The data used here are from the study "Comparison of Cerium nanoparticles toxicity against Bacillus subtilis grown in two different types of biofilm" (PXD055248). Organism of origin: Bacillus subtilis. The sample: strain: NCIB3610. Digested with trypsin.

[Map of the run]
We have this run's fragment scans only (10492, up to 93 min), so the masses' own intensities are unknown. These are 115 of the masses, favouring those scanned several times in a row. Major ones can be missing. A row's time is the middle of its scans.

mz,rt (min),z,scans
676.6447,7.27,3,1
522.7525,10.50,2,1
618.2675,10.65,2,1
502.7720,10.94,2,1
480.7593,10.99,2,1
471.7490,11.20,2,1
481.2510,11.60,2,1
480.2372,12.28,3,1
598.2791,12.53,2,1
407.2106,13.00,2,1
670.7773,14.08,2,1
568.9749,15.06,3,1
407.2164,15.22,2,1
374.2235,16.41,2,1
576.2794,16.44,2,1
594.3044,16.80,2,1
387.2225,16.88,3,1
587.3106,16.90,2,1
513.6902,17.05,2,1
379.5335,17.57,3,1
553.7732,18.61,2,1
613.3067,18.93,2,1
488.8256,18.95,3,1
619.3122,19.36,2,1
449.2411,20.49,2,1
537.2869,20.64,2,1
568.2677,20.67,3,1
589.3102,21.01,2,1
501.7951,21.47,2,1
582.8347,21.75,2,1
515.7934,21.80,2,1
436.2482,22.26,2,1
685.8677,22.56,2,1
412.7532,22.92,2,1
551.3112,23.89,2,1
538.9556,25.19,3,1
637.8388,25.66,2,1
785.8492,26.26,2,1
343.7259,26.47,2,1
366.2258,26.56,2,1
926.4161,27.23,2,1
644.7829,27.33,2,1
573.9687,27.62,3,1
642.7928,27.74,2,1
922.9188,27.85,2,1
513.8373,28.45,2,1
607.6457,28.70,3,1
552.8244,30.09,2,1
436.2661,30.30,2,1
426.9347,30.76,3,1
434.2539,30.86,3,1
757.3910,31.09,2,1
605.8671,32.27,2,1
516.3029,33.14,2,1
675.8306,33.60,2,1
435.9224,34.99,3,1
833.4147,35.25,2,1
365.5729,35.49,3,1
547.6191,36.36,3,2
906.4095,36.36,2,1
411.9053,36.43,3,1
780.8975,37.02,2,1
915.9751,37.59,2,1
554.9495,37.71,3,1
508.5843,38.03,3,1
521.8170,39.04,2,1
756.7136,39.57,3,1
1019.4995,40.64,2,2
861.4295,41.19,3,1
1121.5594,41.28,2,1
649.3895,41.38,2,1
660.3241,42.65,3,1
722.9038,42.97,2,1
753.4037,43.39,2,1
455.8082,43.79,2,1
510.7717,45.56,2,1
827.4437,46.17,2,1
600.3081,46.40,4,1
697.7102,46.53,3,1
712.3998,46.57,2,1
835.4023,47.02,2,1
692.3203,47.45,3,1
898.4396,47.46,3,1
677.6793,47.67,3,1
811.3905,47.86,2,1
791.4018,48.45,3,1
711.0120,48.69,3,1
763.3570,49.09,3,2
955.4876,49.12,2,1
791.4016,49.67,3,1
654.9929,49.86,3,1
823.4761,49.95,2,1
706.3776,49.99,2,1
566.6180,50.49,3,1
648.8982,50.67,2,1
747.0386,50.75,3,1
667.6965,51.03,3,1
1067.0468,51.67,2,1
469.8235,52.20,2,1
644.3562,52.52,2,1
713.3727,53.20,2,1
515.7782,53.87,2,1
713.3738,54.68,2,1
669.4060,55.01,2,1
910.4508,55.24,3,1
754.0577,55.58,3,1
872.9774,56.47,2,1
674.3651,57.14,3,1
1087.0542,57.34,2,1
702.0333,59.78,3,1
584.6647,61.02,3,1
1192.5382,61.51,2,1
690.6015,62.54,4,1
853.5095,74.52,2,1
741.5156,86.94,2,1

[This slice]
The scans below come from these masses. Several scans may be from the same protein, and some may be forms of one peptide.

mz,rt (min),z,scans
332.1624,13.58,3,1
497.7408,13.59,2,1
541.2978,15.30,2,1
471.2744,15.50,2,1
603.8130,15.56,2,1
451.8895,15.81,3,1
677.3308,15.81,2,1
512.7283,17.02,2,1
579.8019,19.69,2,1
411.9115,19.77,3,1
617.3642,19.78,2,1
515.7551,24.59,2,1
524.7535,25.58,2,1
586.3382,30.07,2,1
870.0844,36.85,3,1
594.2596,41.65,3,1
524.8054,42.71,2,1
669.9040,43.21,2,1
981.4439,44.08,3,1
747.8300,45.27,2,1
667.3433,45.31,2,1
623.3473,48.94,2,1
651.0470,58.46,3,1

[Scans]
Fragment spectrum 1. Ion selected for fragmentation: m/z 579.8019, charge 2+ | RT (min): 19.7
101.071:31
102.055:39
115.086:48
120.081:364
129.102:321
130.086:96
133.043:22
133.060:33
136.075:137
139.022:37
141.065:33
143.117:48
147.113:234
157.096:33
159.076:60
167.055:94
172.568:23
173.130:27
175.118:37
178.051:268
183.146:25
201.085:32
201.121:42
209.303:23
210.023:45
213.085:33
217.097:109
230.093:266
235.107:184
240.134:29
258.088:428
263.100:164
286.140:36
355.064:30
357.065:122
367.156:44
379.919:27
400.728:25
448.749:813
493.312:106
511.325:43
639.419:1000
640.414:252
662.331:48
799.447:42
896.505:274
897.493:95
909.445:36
Labelled peaks: [(120.081, "F immonium"), (129.102, "y1-H2O"), (130.086, "y1-NH3"), (133.043, "C(cam) immonium"), (147.113, "y1"), (213.085, "internal-DP"), (230.093, "internal-PC[Carbamidomethyl]-CO"), (235.107, "a2"), (258.088, "internal-PC[Carbamidomethyl]"), (263.100, "b2"), (448.749, "y8^2+"), (493.312, "internal-PPIGK"), (639.419, "y6"), (799.447, "y7"), (896.505, "y8")]
Call: FDPC[Carbamidomethyl]PPIGKK (0.90)

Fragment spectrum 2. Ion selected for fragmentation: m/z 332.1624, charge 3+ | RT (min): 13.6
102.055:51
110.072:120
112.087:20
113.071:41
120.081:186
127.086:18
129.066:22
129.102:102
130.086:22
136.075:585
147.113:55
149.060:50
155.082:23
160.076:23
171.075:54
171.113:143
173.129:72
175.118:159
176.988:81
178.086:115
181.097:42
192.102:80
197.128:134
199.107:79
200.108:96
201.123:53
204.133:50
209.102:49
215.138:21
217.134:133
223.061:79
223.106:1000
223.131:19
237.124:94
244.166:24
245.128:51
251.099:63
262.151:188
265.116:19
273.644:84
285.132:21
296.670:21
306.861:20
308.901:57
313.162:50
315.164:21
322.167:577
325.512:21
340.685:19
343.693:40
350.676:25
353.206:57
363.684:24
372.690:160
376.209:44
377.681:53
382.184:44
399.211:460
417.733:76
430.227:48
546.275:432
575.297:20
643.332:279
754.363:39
Labelled peaks: [(110.072, "H immonium"), (112.087, "R-NH3 immonium"), (120.081, "F immonium"), (136.075, "Y immonium"), (171.113, "internal-TP-CO"), (175.118, "y1"), (181.097, "internal-TP-H2O"), (199.107, "internal-TP"), (200.108, "y3^2+"), (223.106, "a2"), (237.124, "internal-YT-CO"), (245.128, "y2-NH3"), (251.099, "b2"), (262.151, "y2"), (265.116, "internal-YT"), (273.644, "y4^2+"), (285.132, "internal-FH"), (313.162, "y5-H2O^2+"), (322.167, "y5^2+"), (363.684, "y6-H2O^2+"), (372.690, "y6^2+"), (382.184, "y3-NH3"), (399.211, "y3"), (546.275, "y4"), (643.332, "y5")]
Call: SYTPFHSR (0.99)

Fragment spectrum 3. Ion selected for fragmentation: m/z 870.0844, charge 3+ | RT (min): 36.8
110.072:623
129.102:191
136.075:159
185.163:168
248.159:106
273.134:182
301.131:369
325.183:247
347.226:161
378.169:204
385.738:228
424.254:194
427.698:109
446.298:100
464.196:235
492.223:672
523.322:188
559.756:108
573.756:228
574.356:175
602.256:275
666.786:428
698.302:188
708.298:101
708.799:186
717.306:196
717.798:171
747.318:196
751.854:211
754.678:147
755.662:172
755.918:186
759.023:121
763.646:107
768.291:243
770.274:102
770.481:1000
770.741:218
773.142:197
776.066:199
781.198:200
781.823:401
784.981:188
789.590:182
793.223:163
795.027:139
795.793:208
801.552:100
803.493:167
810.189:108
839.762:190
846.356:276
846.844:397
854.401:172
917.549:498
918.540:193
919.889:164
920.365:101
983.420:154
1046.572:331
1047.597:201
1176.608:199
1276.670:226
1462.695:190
Labelled peaks: [(110.072, "H immonium"), (129.102, "y1-H2O"), (136.075, "Y immonium"), (248.159, "y2"), (273.134, "a2"), (301.131, "b2"), (347.226, "y3"), (378.169, "b6^2+"), (385.738, "y7^2+"), (424.254, "internal-PVQV"), (427.698, "b7^2+"), (446.298, "y4"), (464.196, "b3"), (492.223, "b8^2+"), (523.322, "internal-PVQVV"), (573.756, "b9^2+"), (574.356, "y5"), (602.256, "b10^2+"), (666.786, "b11^2+"), (698.302, "b5"), (708.298, "b12-H2O^2+"), (717.306, "b12^2+"), (770.481, "y7"), (781.823, "b13^2+"), (846.356, "b14^2+"), (854.401, "b7"), (917.549, "y8"), (919.889, "b15^2+"), (983.420, "b8"), (1046.572, "y9"), (1276.670, "y11")]
Call: HYYPHGVEYGETEEFPVQVVTK (0.99)

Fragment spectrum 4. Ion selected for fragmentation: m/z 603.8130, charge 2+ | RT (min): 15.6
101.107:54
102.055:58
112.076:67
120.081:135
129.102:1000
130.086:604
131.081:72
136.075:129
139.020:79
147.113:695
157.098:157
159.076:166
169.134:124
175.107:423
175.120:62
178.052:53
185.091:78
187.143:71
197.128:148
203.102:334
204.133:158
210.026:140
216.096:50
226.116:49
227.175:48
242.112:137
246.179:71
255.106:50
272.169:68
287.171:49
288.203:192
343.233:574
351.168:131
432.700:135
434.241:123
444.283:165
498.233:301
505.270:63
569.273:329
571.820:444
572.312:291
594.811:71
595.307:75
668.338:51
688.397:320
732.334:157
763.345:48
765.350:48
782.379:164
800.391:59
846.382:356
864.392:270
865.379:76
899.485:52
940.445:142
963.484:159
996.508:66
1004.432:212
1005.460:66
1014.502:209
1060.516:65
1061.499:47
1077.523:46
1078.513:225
Labelled peaks: [(101.107, "a1"), (120.081, "F immonium"), (129.102, "y1-H2O"), (130.086, "y1-NH3"), (147.113, "y1"), (226.116, "b2-H2O"), (246.179, "y2"), (287.171, "y5-H2O^2+"), (343.233, "y3"), (432.700, "b7^2+"), (444.283, "y4"), (594.811, "p-H2O^2+"), (595.307, "p-NH3^2+"), (688.397, "y6"), (763.345, "b6"), (800.391, "b7-CH4SO"), (846.382, "b7-H2O"), (864.392, "b7"), (963.484, "y8"), (1060.516, "b9"), (1061.499, "y9-NH3"), (1078.513, "y9")]
Call: KDM[Oxidation]QPFTPVK (0.99)

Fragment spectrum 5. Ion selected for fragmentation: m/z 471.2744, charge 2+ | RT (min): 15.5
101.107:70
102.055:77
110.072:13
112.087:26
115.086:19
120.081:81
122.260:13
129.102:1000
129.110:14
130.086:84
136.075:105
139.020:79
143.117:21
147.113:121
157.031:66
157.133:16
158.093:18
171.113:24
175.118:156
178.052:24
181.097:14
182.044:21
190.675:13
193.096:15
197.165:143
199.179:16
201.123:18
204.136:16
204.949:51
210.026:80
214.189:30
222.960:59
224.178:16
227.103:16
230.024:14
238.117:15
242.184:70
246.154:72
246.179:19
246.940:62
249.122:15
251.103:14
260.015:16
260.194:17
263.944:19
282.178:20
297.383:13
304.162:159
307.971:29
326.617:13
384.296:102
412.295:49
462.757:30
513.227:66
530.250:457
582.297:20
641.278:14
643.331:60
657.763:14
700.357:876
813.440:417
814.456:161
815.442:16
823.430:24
Labelled peaks: [(101.107, "a1"), (102.055, "E immonium"), (112.087, "R-NH3 immonium"), (143.117, "internal-IG-CO"), (158.093, "y1-NH3"), (171.113, "internal-IG"), (175.118, "y1"), (214.189, "a2"), (224.178, "b2-H2O"), (242.184, "b2"), (282.178, "b3-NH3"), (304.162, "y2"), (384.296, "a4"), (412.295, "b4"), (462.757, "p-NH3^2+"), (513.227, "y4-NH3"), (530.250, "y4"), (643.331, "y5"), (700.357, "y6"), (813.440, "y7")]
Call: KIGIPEER (0.99)

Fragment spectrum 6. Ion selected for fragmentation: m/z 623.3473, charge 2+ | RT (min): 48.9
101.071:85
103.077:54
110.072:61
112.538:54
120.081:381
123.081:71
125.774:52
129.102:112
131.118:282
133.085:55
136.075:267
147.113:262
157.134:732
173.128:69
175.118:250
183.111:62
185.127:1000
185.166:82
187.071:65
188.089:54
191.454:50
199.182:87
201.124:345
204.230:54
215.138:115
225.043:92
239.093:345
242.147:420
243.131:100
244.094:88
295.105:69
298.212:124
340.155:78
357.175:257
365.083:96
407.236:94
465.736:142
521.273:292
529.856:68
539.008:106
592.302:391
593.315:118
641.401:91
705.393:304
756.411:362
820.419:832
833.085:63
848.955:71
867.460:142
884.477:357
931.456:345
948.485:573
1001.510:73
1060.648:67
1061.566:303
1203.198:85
Labelled peaks: [(101.071, "Q immonium"), (129.102, "y1-H2O"), (147.113, "y1"), (157.134, "a2"), (185.127, "b2"), (242.147, "internal-IQ"), (244.094, "internal-QD"), (298.212, "b3"), (357.175, "internal-IQD"), (407.236, "y3"), (465.736, "y8-H2O^2+"), (521.273, "y4"), (592.302, "y5"), (705.393, "y6"), (820.419, "y7"), (884.477, "y8-CH4SO"), (931.456, "y8-NH3"), (948.485, "y8"), (1061.566, "y9")]
Call: ALIQDIANM[Oxidation]LK (0.99)

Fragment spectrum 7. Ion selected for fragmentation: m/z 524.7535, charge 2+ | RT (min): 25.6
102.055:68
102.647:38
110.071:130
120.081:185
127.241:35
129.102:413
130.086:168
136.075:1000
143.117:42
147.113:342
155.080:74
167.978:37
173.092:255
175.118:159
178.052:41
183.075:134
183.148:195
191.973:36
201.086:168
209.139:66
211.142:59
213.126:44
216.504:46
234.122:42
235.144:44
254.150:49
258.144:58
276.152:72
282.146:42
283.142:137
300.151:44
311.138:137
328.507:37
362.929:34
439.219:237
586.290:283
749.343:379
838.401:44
Labelled peaks: [(102.055, "a1"), (120.081, "F immonium"), (129.102, "y1-H2O"), (130.086, "y1-NH3"), (136.075, "Y immonium"), (147.113, "y1"), (173.092, "a2"), (183.075, "b2-H2O"), (201.086, "b2"), (258.144, "y2-H2O"), (276.152, "y2"), (282.146, "b3-H2O"), (283.142, "internal-YF-CO"), (300.151, "b3"), (311.138, "internal-YF"), (439.219, "y3"), (586.290, "y4"), (749.343, "y5")]
Call: EAVYFYEK (0.99)

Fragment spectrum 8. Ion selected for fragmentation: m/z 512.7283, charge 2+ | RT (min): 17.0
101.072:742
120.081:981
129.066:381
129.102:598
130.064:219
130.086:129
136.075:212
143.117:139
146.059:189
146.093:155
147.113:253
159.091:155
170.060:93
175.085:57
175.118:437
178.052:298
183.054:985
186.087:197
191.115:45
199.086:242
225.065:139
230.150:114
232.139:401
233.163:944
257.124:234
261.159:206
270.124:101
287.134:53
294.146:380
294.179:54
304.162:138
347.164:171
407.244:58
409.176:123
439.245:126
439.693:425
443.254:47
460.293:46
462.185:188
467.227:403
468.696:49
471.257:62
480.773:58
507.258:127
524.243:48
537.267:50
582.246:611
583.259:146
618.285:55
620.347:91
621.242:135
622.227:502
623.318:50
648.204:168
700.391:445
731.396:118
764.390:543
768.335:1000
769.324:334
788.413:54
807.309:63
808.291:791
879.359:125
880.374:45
Labelled peaks: [(101.072, "a2"), (129.066, "b2"), (136.075, "Y immonium"), (159.091, "W immonium"), (175.118, "y1"), (257.124, "b3"), (287.134, "y2-NH3"), (304.162, "y2"), (439.693, "y6-H2O^2+"), (467.227, "y3"), (468.696, "y7-NH3^2+"), (582.246, "y4"), (768.335, "y5"), (879.359, "y6-NH3")]
Call: AGQWDYER (0.99)

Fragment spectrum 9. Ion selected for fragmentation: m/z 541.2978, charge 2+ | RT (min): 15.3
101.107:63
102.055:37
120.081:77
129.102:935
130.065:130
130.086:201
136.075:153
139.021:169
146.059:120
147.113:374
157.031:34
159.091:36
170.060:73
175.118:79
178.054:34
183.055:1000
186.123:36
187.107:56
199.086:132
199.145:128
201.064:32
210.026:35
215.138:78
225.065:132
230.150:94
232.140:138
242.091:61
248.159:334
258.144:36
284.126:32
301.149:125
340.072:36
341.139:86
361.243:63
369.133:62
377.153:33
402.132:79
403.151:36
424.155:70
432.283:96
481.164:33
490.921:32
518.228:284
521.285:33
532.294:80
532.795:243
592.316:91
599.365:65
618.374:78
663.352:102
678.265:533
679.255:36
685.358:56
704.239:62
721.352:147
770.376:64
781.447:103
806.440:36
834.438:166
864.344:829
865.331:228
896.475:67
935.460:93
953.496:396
Labelled peaks: [(101.107, "a1"), (129.102, "y1-H2O"), (130.086, "y1-NH3"), (136.075, "Y immonium"), (147.113, "y1"), (186.123, "b2"), (230.150, "y2-H2O"), (248.159, "y2"), (258.144, "internal-SVA"), (284.126, "b3-NH3"), (301.149, "b3"), (361.243, "y3"), (432.283, "y4"), (532.294, "p-H2O^2+"), (721.352, "b7"), (781.447, "y7"), (806.440, "a8"), (834.438, "b8"), (896.475, "y8"), (953.496, "y9")]
Call: KGDYSVALTK (0.99)

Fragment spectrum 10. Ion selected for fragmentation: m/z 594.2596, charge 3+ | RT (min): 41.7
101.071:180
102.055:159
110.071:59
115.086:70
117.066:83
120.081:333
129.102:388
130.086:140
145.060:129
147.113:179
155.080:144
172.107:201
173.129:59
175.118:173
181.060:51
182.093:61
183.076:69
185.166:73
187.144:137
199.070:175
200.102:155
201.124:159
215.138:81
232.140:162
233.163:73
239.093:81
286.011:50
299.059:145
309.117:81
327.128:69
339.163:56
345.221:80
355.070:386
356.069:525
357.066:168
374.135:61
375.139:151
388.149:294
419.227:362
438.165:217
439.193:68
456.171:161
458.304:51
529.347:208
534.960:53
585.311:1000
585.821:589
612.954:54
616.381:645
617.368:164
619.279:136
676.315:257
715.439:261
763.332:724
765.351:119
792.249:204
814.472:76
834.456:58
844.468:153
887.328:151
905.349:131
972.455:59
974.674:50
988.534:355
Labelled peaks: no assignments
Call: no confident match

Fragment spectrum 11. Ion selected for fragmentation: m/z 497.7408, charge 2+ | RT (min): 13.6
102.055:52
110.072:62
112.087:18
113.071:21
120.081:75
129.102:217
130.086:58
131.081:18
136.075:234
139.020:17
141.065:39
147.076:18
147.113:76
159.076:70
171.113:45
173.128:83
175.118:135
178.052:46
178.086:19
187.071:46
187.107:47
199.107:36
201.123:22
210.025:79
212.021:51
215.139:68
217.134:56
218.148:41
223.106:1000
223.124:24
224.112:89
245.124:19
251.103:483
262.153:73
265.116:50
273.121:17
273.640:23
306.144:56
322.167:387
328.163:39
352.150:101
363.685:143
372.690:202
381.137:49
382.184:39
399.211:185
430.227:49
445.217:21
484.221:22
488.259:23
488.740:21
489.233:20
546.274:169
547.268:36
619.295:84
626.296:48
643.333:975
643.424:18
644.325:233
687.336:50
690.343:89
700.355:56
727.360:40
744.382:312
The same neutral mass as scan 2, in a different charge state and at about the same time. Recurring here: scan 2's y1, y2, y3, y4, y4^2+, y5, y5^2+ and y6^2+.
Labelled peaks: [(110.072, "H immonium"), (112.087, "R-NH3 immonium"), (120.081, "F immonium"), (136.075, "Y immonium"), (171.113, "internal-TP-CO"), (175.118, "y1"), (199.107, "internal-TP"), (223.106, "a2"), (224.112, "a2 13C"), (245.124, "y2-NH3"), (251.103, "b2"), (262.153, "y2"), (265.116, "internal-YT"), (273.640, "y4^2+"), (322.167, "y5^2+"), (352.150, "b3"), (363.685, "y6-H2O^2+"), (372.690, "y6^2+"), (382.184, "y3-NH3"), (399.211, "y3"), (445.217, "y7-H2O^2+"), (488.740, "p-H2O^2+"), (489.233, "p-NH3^2+"), (546.274, "y4"), (626.296, "y5-NH3"), (643.333, "y5"), (727.360, "y6-NH3"), (744.382, "y6")]
Call: SYTPFHSR (0.99)

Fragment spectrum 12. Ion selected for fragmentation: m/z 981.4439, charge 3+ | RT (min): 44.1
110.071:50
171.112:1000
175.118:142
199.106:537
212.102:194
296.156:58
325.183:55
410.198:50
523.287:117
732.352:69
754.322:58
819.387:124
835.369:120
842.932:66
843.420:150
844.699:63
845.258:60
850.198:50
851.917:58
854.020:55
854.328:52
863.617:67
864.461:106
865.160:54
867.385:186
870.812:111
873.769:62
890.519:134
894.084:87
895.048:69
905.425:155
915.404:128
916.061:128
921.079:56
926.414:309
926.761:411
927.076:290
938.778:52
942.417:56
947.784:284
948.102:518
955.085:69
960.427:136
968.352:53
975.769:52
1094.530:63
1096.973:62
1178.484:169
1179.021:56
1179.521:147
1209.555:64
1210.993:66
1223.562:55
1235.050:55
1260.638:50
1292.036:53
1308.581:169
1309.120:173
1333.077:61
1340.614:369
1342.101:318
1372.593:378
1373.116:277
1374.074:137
Labelled peaks: [(110.071, "H immonium"), (171.112, "a2"), (175.118, "y1"), (199.106, "b2"), (296.156, "b3"), (325.183, "internal-PNL"), (410.198, "b4"), (523.287, "b5"), (732.352, "y6"), (819.387, "y7"), (915.404, "y22^3+"), (975.769, "p-NH3^3+"), (1094.530, "y9"), (1096.973, "b18-H2O^2+"), (1223.562, "y10"), (1372.593, "y22^2+")]
Call: TPPNLYMTFQPEHM[Dioxidation]EQFSPM[Oxidation]EALR (0.25) or TPPNLYM[Dioxidation]TFQPEHMEQFSPM[Oxidation]EALR (0.15)
Positional isomers that this scan does not fully resolve.

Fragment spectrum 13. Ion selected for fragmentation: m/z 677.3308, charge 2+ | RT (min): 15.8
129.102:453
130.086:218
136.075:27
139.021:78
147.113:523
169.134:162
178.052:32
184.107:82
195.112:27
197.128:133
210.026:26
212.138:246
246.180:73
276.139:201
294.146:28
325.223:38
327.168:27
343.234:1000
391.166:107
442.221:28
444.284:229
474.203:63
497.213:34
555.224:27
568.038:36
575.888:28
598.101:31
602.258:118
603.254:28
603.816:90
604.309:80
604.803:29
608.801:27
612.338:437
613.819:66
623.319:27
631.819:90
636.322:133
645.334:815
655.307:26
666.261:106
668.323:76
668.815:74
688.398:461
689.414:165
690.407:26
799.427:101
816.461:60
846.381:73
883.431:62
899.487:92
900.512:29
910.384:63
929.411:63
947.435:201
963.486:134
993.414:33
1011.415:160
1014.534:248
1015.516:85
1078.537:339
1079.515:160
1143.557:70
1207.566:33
Against scan 4, this peptide measures about 147.04 Da heavier. The peaks in common include that scan's y1, y2, y3, y4, y6, y8 and y9. Moved by the same mass: scan 4's b6 to 910.384 (b7 here), b7 to 1011.415 (b8 here), b9 to 1207.566 (b10 here).
Labelled peaks: [(129.102, "y1-H2O"), (130.086, "y1-NH3"), (147.113, "y1"), (169.134, "internal-PV-CO"), (197.128, "internal-PV"), (246.180, "y2"), (276.139, "b2"), (325.223, "y3-H2O"), (327.168, "b3-CH4SO"), (343.234, "y3"), (391.166, "b3"), (444.284, "y4"), (474.203, "b4-CH4SO"), (497.213, "b8-H2O^2+"), (602.258, "b5-CH4SO"), (603.816, "y10^2+"), (645.334, "p-CH4SO^2+"), (666.261, "b5"), (668.323, "p-H2O^2+"), (668.815, "p-NH3^2+"), (688.398, "y6"), (799.427, "y7-NH3"), (816.461, "y7"), (846.381, "b7-CH4SO"), (910.384, "b7"), (947.435, "b8-CH4SO"), (963.486, "y8"), (993.414, "b8-H2O"), (1011.415, "b8"), (1014.534, "y9-CH4SO"), (1078.537, "y9"), (1143.557, "b10-CH4SO"), (1207.566, "b10")]
Call: M[Oxidation]KDM[Oxidation]QPFTPVK (0.99)

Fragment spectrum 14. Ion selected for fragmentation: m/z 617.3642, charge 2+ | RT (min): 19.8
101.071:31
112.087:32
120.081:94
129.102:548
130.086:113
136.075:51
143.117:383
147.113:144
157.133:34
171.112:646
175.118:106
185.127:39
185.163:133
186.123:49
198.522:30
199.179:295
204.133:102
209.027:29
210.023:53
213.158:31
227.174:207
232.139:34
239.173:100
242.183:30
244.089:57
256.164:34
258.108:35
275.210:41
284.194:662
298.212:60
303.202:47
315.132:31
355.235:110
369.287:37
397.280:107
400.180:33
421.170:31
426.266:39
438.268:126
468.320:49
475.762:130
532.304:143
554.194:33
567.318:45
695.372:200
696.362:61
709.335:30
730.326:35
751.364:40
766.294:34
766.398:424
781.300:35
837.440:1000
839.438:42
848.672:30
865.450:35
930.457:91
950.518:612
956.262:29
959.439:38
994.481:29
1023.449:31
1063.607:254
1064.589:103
Labelled peaks: [(129.102, "y1-H2O"), (130.086, "y1-NH3"), (136.075, "Y immonium"), (143.117, "a2"), (147.113, "y1"), (157.133, "internal-IA-CO"), (171.112, "b2"), (185.127, "internal-IA"), (185.163, "internal-VI-CO"), (199.179, "internal-II-CO"), (213.158, "internal-VI"), (227.174, "internal-II"), (256.164, "internal-IAA"), (258.108, "internal-GAE"), (275.210, "y2"), (284.194, "b3"), (298.212, "internal-IIA"), (397.280, "b4"), (421.170, "internal-GAEY"), (438.268, "y3"), (468.320, "b5"), (475.762, "y9^2+"), (532.304, "y10^2+"), (567.318, "y4"), (695.372, "y6"), (766.398, "y7"), (837.440, "y8"), (950.518, "y9"), (1063.607, "y10")]
Call: AVIIAAGAEYKK (0.99)

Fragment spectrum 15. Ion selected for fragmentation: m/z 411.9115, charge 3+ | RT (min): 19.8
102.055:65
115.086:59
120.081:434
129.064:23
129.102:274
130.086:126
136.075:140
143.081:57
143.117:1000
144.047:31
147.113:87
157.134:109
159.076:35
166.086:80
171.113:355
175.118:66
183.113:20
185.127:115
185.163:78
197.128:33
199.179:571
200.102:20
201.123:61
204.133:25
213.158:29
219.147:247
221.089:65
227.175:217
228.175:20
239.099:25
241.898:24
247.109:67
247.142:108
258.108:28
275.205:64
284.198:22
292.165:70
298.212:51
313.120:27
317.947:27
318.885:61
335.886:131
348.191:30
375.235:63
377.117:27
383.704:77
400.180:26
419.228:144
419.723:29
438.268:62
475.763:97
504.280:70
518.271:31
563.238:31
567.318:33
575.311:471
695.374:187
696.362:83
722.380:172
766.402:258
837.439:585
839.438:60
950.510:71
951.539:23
Same neutral mass as scan 14, in a different charge state and at about the same time. Shared peaks include scan 14's y1, y2, y3, y4, y6, y7, y8 and y9^2+.
Labelled peaks: [(102.055, "E immonium"), (115.086, "internal-AA-CO"), (129.064, "internal-AG"), (129.102, "y1-H2O"), (130.086, "y1-NH3"), (136.075, "Y immonium"), (143.081, "internal-AA"), (143.117, "a2"), (147.113, "y1"), (157.134, "internal-IA-CO"), (171.113, "b2"), (185.127, "internal-IA"), (185.163, "internal-VI-CO"), (199.179, "internal-II-CO"), (200.102, "internal-AAG"), (213.158, "internal-VI"), (227.175, "internal-II"), (258.108, "internal-GAE"), (275.205, "y2"), (284.198, "b3"), (292.165, "internal-YK"), (298.212, "internal-IIA"), (348.191, "y6^2+"), (383.704, "y7^2+"), (419.228, "y8^2+"), (438.268, "y3"), (475.763, "y9^2+"), (567.318, "y4"), (695.374, "y6"), (766.402, "y7"), (837.439, "y8")]
Call: AVIIAAGAEYKK (0.99)
Another precursor seems to contribute: VFAEISR, charge 2, m/z 411.23; its peaks: y1 175.118, b2 247.142, y3 375.235, y4 504.280, y5 575.311, y6 722.380

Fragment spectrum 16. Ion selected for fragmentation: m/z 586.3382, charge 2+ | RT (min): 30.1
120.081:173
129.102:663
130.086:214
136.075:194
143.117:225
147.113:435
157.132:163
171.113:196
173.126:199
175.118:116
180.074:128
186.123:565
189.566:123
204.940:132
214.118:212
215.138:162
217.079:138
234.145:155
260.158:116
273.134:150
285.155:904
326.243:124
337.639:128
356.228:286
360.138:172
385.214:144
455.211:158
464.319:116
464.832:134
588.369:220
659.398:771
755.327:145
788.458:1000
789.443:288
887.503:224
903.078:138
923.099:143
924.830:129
Labelled peaks: [(129.102, "y1-H2O"), (130.086, "y1-NH3"), (143.117, "a2"), (147.113, "y1"), (171.113, "b2"), (186.123, "internal-NV-CO"), (214.118, "internal-NV"), (234.145, "y2"), (285.155, "b3"), (588.369, "y6"), (659.398, "y7"), (788.458, "y8"), (887.503, "y9")]
Call: LGNVEAGAILSK (0.99)

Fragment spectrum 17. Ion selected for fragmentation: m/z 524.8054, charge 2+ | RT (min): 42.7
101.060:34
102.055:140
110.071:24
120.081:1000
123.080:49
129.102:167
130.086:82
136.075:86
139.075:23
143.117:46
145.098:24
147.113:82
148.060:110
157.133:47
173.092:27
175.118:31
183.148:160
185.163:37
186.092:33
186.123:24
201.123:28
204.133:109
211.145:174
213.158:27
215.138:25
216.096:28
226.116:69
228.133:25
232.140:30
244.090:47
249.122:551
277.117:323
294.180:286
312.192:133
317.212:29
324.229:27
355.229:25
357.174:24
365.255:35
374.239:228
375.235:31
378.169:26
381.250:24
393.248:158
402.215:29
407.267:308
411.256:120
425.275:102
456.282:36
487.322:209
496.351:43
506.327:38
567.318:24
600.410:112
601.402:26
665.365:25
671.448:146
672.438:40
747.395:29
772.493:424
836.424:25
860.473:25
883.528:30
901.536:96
Labelled peaks: [(102.055, "E immonium"), (120.081, "F immonium"), (129.102, "y1-H2O"), (130.086, "y1-NH3"), (145.098, "internal-TA-CO"), (147.113, "y1"), (173.092, "internal-TA"), (186.123, "y2-H2O"), (204.133, "y2"), (228.133, "internal-GLG"), (249.122, "a2"), (277.117, "b2"), (374.239, "y4"), (378.169, "b3"), (487.322, "y5"), (600.410, "y6"), (671.448, "y7"), (772.493, "y8"), (883.528, "y9-H2O"), (901.536, "y9")]
Call: FETAILGLGK (0.99)

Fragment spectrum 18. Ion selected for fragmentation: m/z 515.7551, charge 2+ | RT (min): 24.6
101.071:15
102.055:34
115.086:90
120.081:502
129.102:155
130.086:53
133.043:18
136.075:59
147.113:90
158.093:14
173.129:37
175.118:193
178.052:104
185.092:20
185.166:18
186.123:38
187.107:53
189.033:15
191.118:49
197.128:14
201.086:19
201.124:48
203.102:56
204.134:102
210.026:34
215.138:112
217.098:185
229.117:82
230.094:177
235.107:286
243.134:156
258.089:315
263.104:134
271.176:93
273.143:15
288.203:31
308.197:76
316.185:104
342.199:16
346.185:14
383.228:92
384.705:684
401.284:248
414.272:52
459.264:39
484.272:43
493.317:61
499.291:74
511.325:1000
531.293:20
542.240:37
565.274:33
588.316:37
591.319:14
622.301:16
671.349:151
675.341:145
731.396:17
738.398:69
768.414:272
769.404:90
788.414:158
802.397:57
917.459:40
Against scan 1, the neutral mass is about 128.09 Da lighter. The peaks in common include that scan's b2 and y1. Moved by the same mass, divided by the ion's charge: that scan's y6 to 511.325 (y5 here), y7 to 671.349 (y6 here), y8 to 768.414 (y7 here), y8^2+ to 384.705 (y7^2+ here).
Labelled peaks: [(120.081, "F immonium"), (129.102, "y1-H2O"), (130.086, "y1-NH3"), (133.043, "C(cam) immonium"), (147.113, "y1"), (186.123, "y2-H2O"), (187.107, "y2-NH3"), (204.134, "y2"), (235.107, "a2"), (258.089, "internal-PC[Carbamidomethyl]"), (263.104, "b2"), (308.197, "internal-PPI"), (384.705, "y7^2+"), (414.272, "y4"), (511.325, "y5"), (622.301, "internal-PC[Carbamidomethyl]PPIG"), (671.349, "y6"), (768.414, "y7")]
Call: FDPC[Carbamidomethyl]PPIGK (0.99)

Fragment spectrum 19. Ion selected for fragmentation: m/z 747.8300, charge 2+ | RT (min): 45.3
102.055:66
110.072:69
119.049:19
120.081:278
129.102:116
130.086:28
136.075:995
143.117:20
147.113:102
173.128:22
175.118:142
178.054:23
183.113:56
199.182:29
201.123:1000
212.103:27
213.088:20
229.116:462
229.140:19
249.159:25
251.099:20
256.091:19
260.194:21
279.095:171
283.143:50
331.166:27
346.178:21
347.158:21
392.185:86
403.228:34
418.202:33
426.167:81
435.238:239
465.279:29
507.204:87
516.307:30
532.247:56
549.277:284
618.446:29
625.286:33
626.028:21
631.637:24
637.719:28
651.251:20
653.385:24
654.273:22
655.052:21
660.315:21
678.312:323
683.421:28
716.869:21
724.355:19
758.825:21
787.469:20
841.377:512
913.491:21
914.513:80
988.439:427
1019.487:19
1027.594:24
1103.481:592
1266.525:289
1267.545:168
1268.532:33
Labelled peaks: [(102.055, "E immonium"), (120.081, "F immonium"), (136.075, "Y immonium"), (175.118, "y1"), (201.123, "a2"), (212.103, "internal-NP"), (229.116, "b2"), (251.099, "internal-YD-CO"), (279.095, "internal-YD"), (392.185, "b3"), (418.202, "y3-NH3"), (435.238, "y3"), (507.204, "b4"), (532.247, "y4-NH3"), (549.277, "y4"), (654.273, "b5"), (660.315, "y5-H2O"), (678.312, "y5"), (841.377, "y6"), (988.439, "y7"), (1103.481, "y8"), (1266.525, "y9")]
Call: DLYDFYENPYR (0.99)

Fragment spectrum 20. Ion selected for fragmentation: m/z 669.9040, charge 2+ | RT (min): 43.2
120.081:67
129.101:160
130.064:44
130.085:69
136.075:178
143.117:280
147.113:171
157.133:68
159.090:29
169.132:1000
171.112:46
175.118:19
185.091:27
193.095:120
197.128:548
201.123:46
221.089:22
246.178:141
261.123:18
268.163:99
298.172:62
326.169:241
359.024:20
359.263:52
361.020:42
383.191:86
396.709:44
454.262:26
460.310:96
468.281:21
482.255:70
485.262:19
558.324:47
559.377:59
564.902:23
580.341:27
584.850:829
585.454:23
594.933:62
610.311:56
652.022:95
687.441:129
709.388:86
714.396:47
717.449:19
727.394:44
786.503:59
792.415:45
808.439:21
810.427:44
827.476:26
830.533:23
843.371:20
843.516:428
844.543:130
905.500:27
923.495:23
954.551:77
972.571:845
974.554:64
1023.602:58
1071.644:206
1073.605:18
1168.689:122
Labelled peaks: [(129.101, "y1-H2O"), (130.085, "y1-NH3"), (143.117, "a2"), (147.113, "y1"), (169.132, "internal-PV-CO"), (171.112, "b2"), (197.128, "internal-PV"), (201.123, "internal-VT"), (246.178, "y2"), (268.163, "b3"), (326.169, "internal-PVE"), (359.263, "y3"), (383.191, "internal-PVEG"), (460.310, "y4"), (482.255, "internal-PVEGV"), (559.377, "y5"), (584.850, "y11^2+"), (687.441, "y6"), (786.503, "y7"), (843.516, "y8"), (954.551, "y9-H2O"), (972.571, "y9"), (1071.644, "y10"), (1168.689, "y11")]
Call: GLPVEGVQVTIVK (0.99)

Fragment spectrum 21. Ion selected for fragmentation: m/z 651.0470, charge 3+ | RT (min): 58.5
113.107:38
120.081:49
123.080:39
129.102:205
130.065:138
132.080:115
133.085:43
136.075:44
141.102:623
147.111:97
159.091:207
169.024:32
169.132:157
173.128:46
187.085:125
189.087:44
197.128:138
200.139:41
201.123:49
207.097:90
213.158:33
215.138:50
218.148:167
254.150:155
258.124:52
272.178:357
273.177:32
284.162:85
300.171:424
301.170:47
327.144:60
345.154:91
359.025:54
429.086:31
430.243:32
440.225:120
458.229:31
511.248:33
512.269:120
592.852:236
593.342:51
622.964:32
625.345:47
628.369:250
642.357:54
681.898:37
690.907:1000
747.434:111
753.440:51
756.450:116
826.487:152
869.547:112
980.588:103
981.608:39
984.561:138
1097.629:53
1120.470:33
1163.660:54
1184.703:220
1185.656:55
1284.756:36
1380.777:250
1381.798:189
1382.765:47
Labelled peaks: [(129.102, "y1-H2O"), (147.111, "y1"), (159.091, "W immonium"), (169.132, "internal-PV-CO"), (197.128, "internal-PV"), (200.139, "y2-H2O"), (201.123, "y2-NH3"), (218.148, "y2"), (258.124, "internal-WA"), (272.178, "a2"), (284.162, "internal-PVS"), (300.171, "b2"), (327.144, "internal-WAS-H2O"), (345.154, "internal-WAS"), (440.225, "b4-H2O"), (512.269, "internal-PVSID"), (592.852, "y11^2+"), (628.369, "y6"), (681.898, "y13-H2O^2+"), (690.907, "y13^2+"), (756.450, "y7"), (826.487, "y16^2+"), (869.547, "y8"), (984.561, "y9"), (1184.703, "y11")]
Call: IWASIPVSIDLKPIAEAK (0.99)

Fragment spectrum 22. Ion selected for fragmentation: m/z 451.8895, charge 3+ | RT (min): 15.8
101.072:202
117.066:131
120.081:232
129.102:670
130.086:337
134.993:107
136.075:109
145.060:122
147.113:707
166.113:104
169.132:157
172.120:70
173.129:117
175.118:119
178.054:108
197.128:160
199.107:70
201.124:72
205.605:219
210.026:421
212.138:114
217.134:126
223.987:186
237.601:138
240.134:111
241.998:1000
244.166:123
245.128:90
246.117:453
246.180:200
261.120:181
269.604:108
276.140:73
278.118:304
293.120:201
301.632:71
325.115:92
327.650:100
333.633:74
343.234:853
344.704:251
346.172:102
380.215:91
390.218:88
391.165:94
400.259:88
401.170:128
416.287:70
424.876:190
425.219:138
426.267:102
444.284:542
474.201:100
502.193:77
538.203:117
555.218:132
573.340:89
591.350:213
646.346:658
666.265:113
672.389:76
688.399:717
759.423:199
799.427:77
Same neutral mass as scan 13, in a different charge state and at about the same time. Shared peaks include that scan's b2, b3, b5, y1, y2, y3, y4 and y6.
Labelled peaks: [(101.072, "Q immonium"), (120.081, "F immonium"), (129.102, "y1-H2O"), (130.086, "y1-NH3"), (147.113, "y1"), (172.120, "y3^2+"), (212.138, "b2-CH4SO"), (246.180, "y2"), (269.604, "b4^2+"), (276.140, "b2"), (325.115, "b5-NH3^2+"), (333.633, "b5^2+"), (343.234, "y3"), (344.704, "y6^2+"), (391.165, "b3"), (426.267, "y4-H2O"), (444.284, "y4"), (474.201, "b4-CH4SO"), (538.203, "b4"), (573.340, "y5-H2O"), (591.350, "y5"), (666.265, "b5"), (688.399, "y6"), (799.427, "y7-NH3")]
Call: M[Oxidation]KDM[Oxidation]QPFTPVK (0.99)

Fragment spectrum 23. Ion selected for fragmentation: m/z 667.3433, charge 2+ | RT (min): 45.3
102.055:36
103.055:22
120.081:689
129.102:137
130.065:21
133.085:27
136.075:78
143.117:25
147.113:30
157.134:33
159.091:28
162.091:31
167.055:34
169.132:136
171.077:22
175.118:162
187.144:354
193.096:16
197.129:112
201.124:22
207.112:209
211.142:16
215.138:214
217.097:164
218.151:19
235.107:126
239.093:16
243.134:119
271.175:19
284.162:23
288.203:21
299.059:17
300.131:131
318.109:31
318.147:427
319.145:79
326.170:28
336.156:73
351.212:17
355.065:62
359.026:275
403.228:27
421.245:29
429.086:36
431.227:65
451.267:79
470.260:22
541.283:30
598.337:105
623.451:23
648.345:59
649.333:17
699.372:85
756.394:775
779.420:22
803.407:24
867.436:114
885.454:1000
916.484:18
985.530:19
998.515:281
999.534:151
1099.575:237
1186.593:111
Labelled peaks: [(102.055, "E immonium"), (120.081, "F immonium"), (136.075, "Y immonium"), (175.118, "y1"), (187.144, "internal-TI-CO"), (197.129, "internal-TI-H2O"), (207.112, "a2"), (215.138, "internal-TI"), (217.097, "b2-H2O"), (235.107, "b2"), (243.134, "internal-IE"), (271.175, "y2-NH3"), (288.203, "y2"), (318.147, "b3-H2O"), (336.156, "b3"), (431.227, "b4-H2O"), (451.267, "y3"), (541.283, "y9-H2O^2+"), (598.337, "y4"), (699.372, "y5"), (756.394, "y6"), (867.436, "y7-H2O"), (885.454, "y7"), (998.515, "y8"), (1099.575, "y9"), (1186.593, "y10")]
Call: FSTIEGTFYLR (0.99)

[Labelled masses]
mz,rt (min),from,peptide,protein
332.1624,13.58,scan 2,SYTPFHSR,cotJA
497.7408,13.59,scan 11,SYTPFHSR,cotJA
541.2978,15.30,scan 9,KGDYSVALTK,ybfJ
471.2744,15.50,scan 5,KIGIPEER,alaS
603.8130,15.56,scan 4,KDM[Oxidation]QPFTPVK,cotJA
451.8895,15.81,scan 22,M[Oxidation]KDM[Oxidation]QPFTPVK,cotJA
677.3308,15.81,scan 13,M[Oxidation]KDM[Oxidation]QPFTPVK,cotJA
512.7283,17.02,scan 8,AGQWDYER,ylbA
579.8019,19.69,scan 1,FDPC[Carbamidomethyl]PPIGKK,cotJA
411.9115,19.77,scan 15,AVIIAAGAEYKK,trxB
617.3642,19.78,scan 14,AVIIAAGAEYKK,trxB
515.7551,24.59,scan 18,FDPC[Carbamidomethyl]PPIGK,cotJA
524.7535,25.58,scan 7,EAVYFYEK,rapB
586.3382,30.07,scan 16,LGNVEAGAILSK,alaS
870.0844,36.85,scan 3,HYYPHGVEYGETEEFPVQVVTK,ylbA
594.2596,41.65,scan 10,unknown,-
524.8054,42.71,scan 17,FETAILGLGK,hslO
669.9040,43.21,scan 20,GLPVEGVQVTIVK,ybfJ
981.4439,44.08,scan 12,TPPNLYMTFQPEHM[Dioxidation]EQFSPM[Oxidation]EALR (only a guess),"cotJA, if the peptide is right"
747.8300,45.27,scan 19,DLYDFYENPYR,cotJA
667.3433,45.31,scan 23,FSTIEGTFYLR,ylbA
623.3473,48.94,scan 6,ALIQDIANM[Oxidation]LK,ylbA
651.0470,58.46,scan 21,IWASIPVSIDLKPIAEAK,alaS

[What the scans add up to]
- Scans 1, 2, 4, 11, 13, 18, 19 and 22: 6 peptides of Protein CotJA (cotJA, Q45536). These scans cover residues 1-29 and 63-73 of its 82 residues. Scan 12 may belong here too.
- Scans 3, 6, 8 and 23: 4 peptides of Uncharacterized protein YlbA (ylbA, O34743). These scans cover residues 31-38, 45-55, 82-103 and 106-116 of its 120 residues.
- Scans 5, 16 and 21: 3 peptides of Alanine--tRNA ligase (alaS, O34526). These scans cover residues 143-150, 622-639 and 755-766 of its 878 residues.
- Scans 9 and 20: 2 peptides of Uncharacterized protein YbfJ (ybfJ, O31451). These scans cover residues 53-65 and 97-106 of its 132 residues.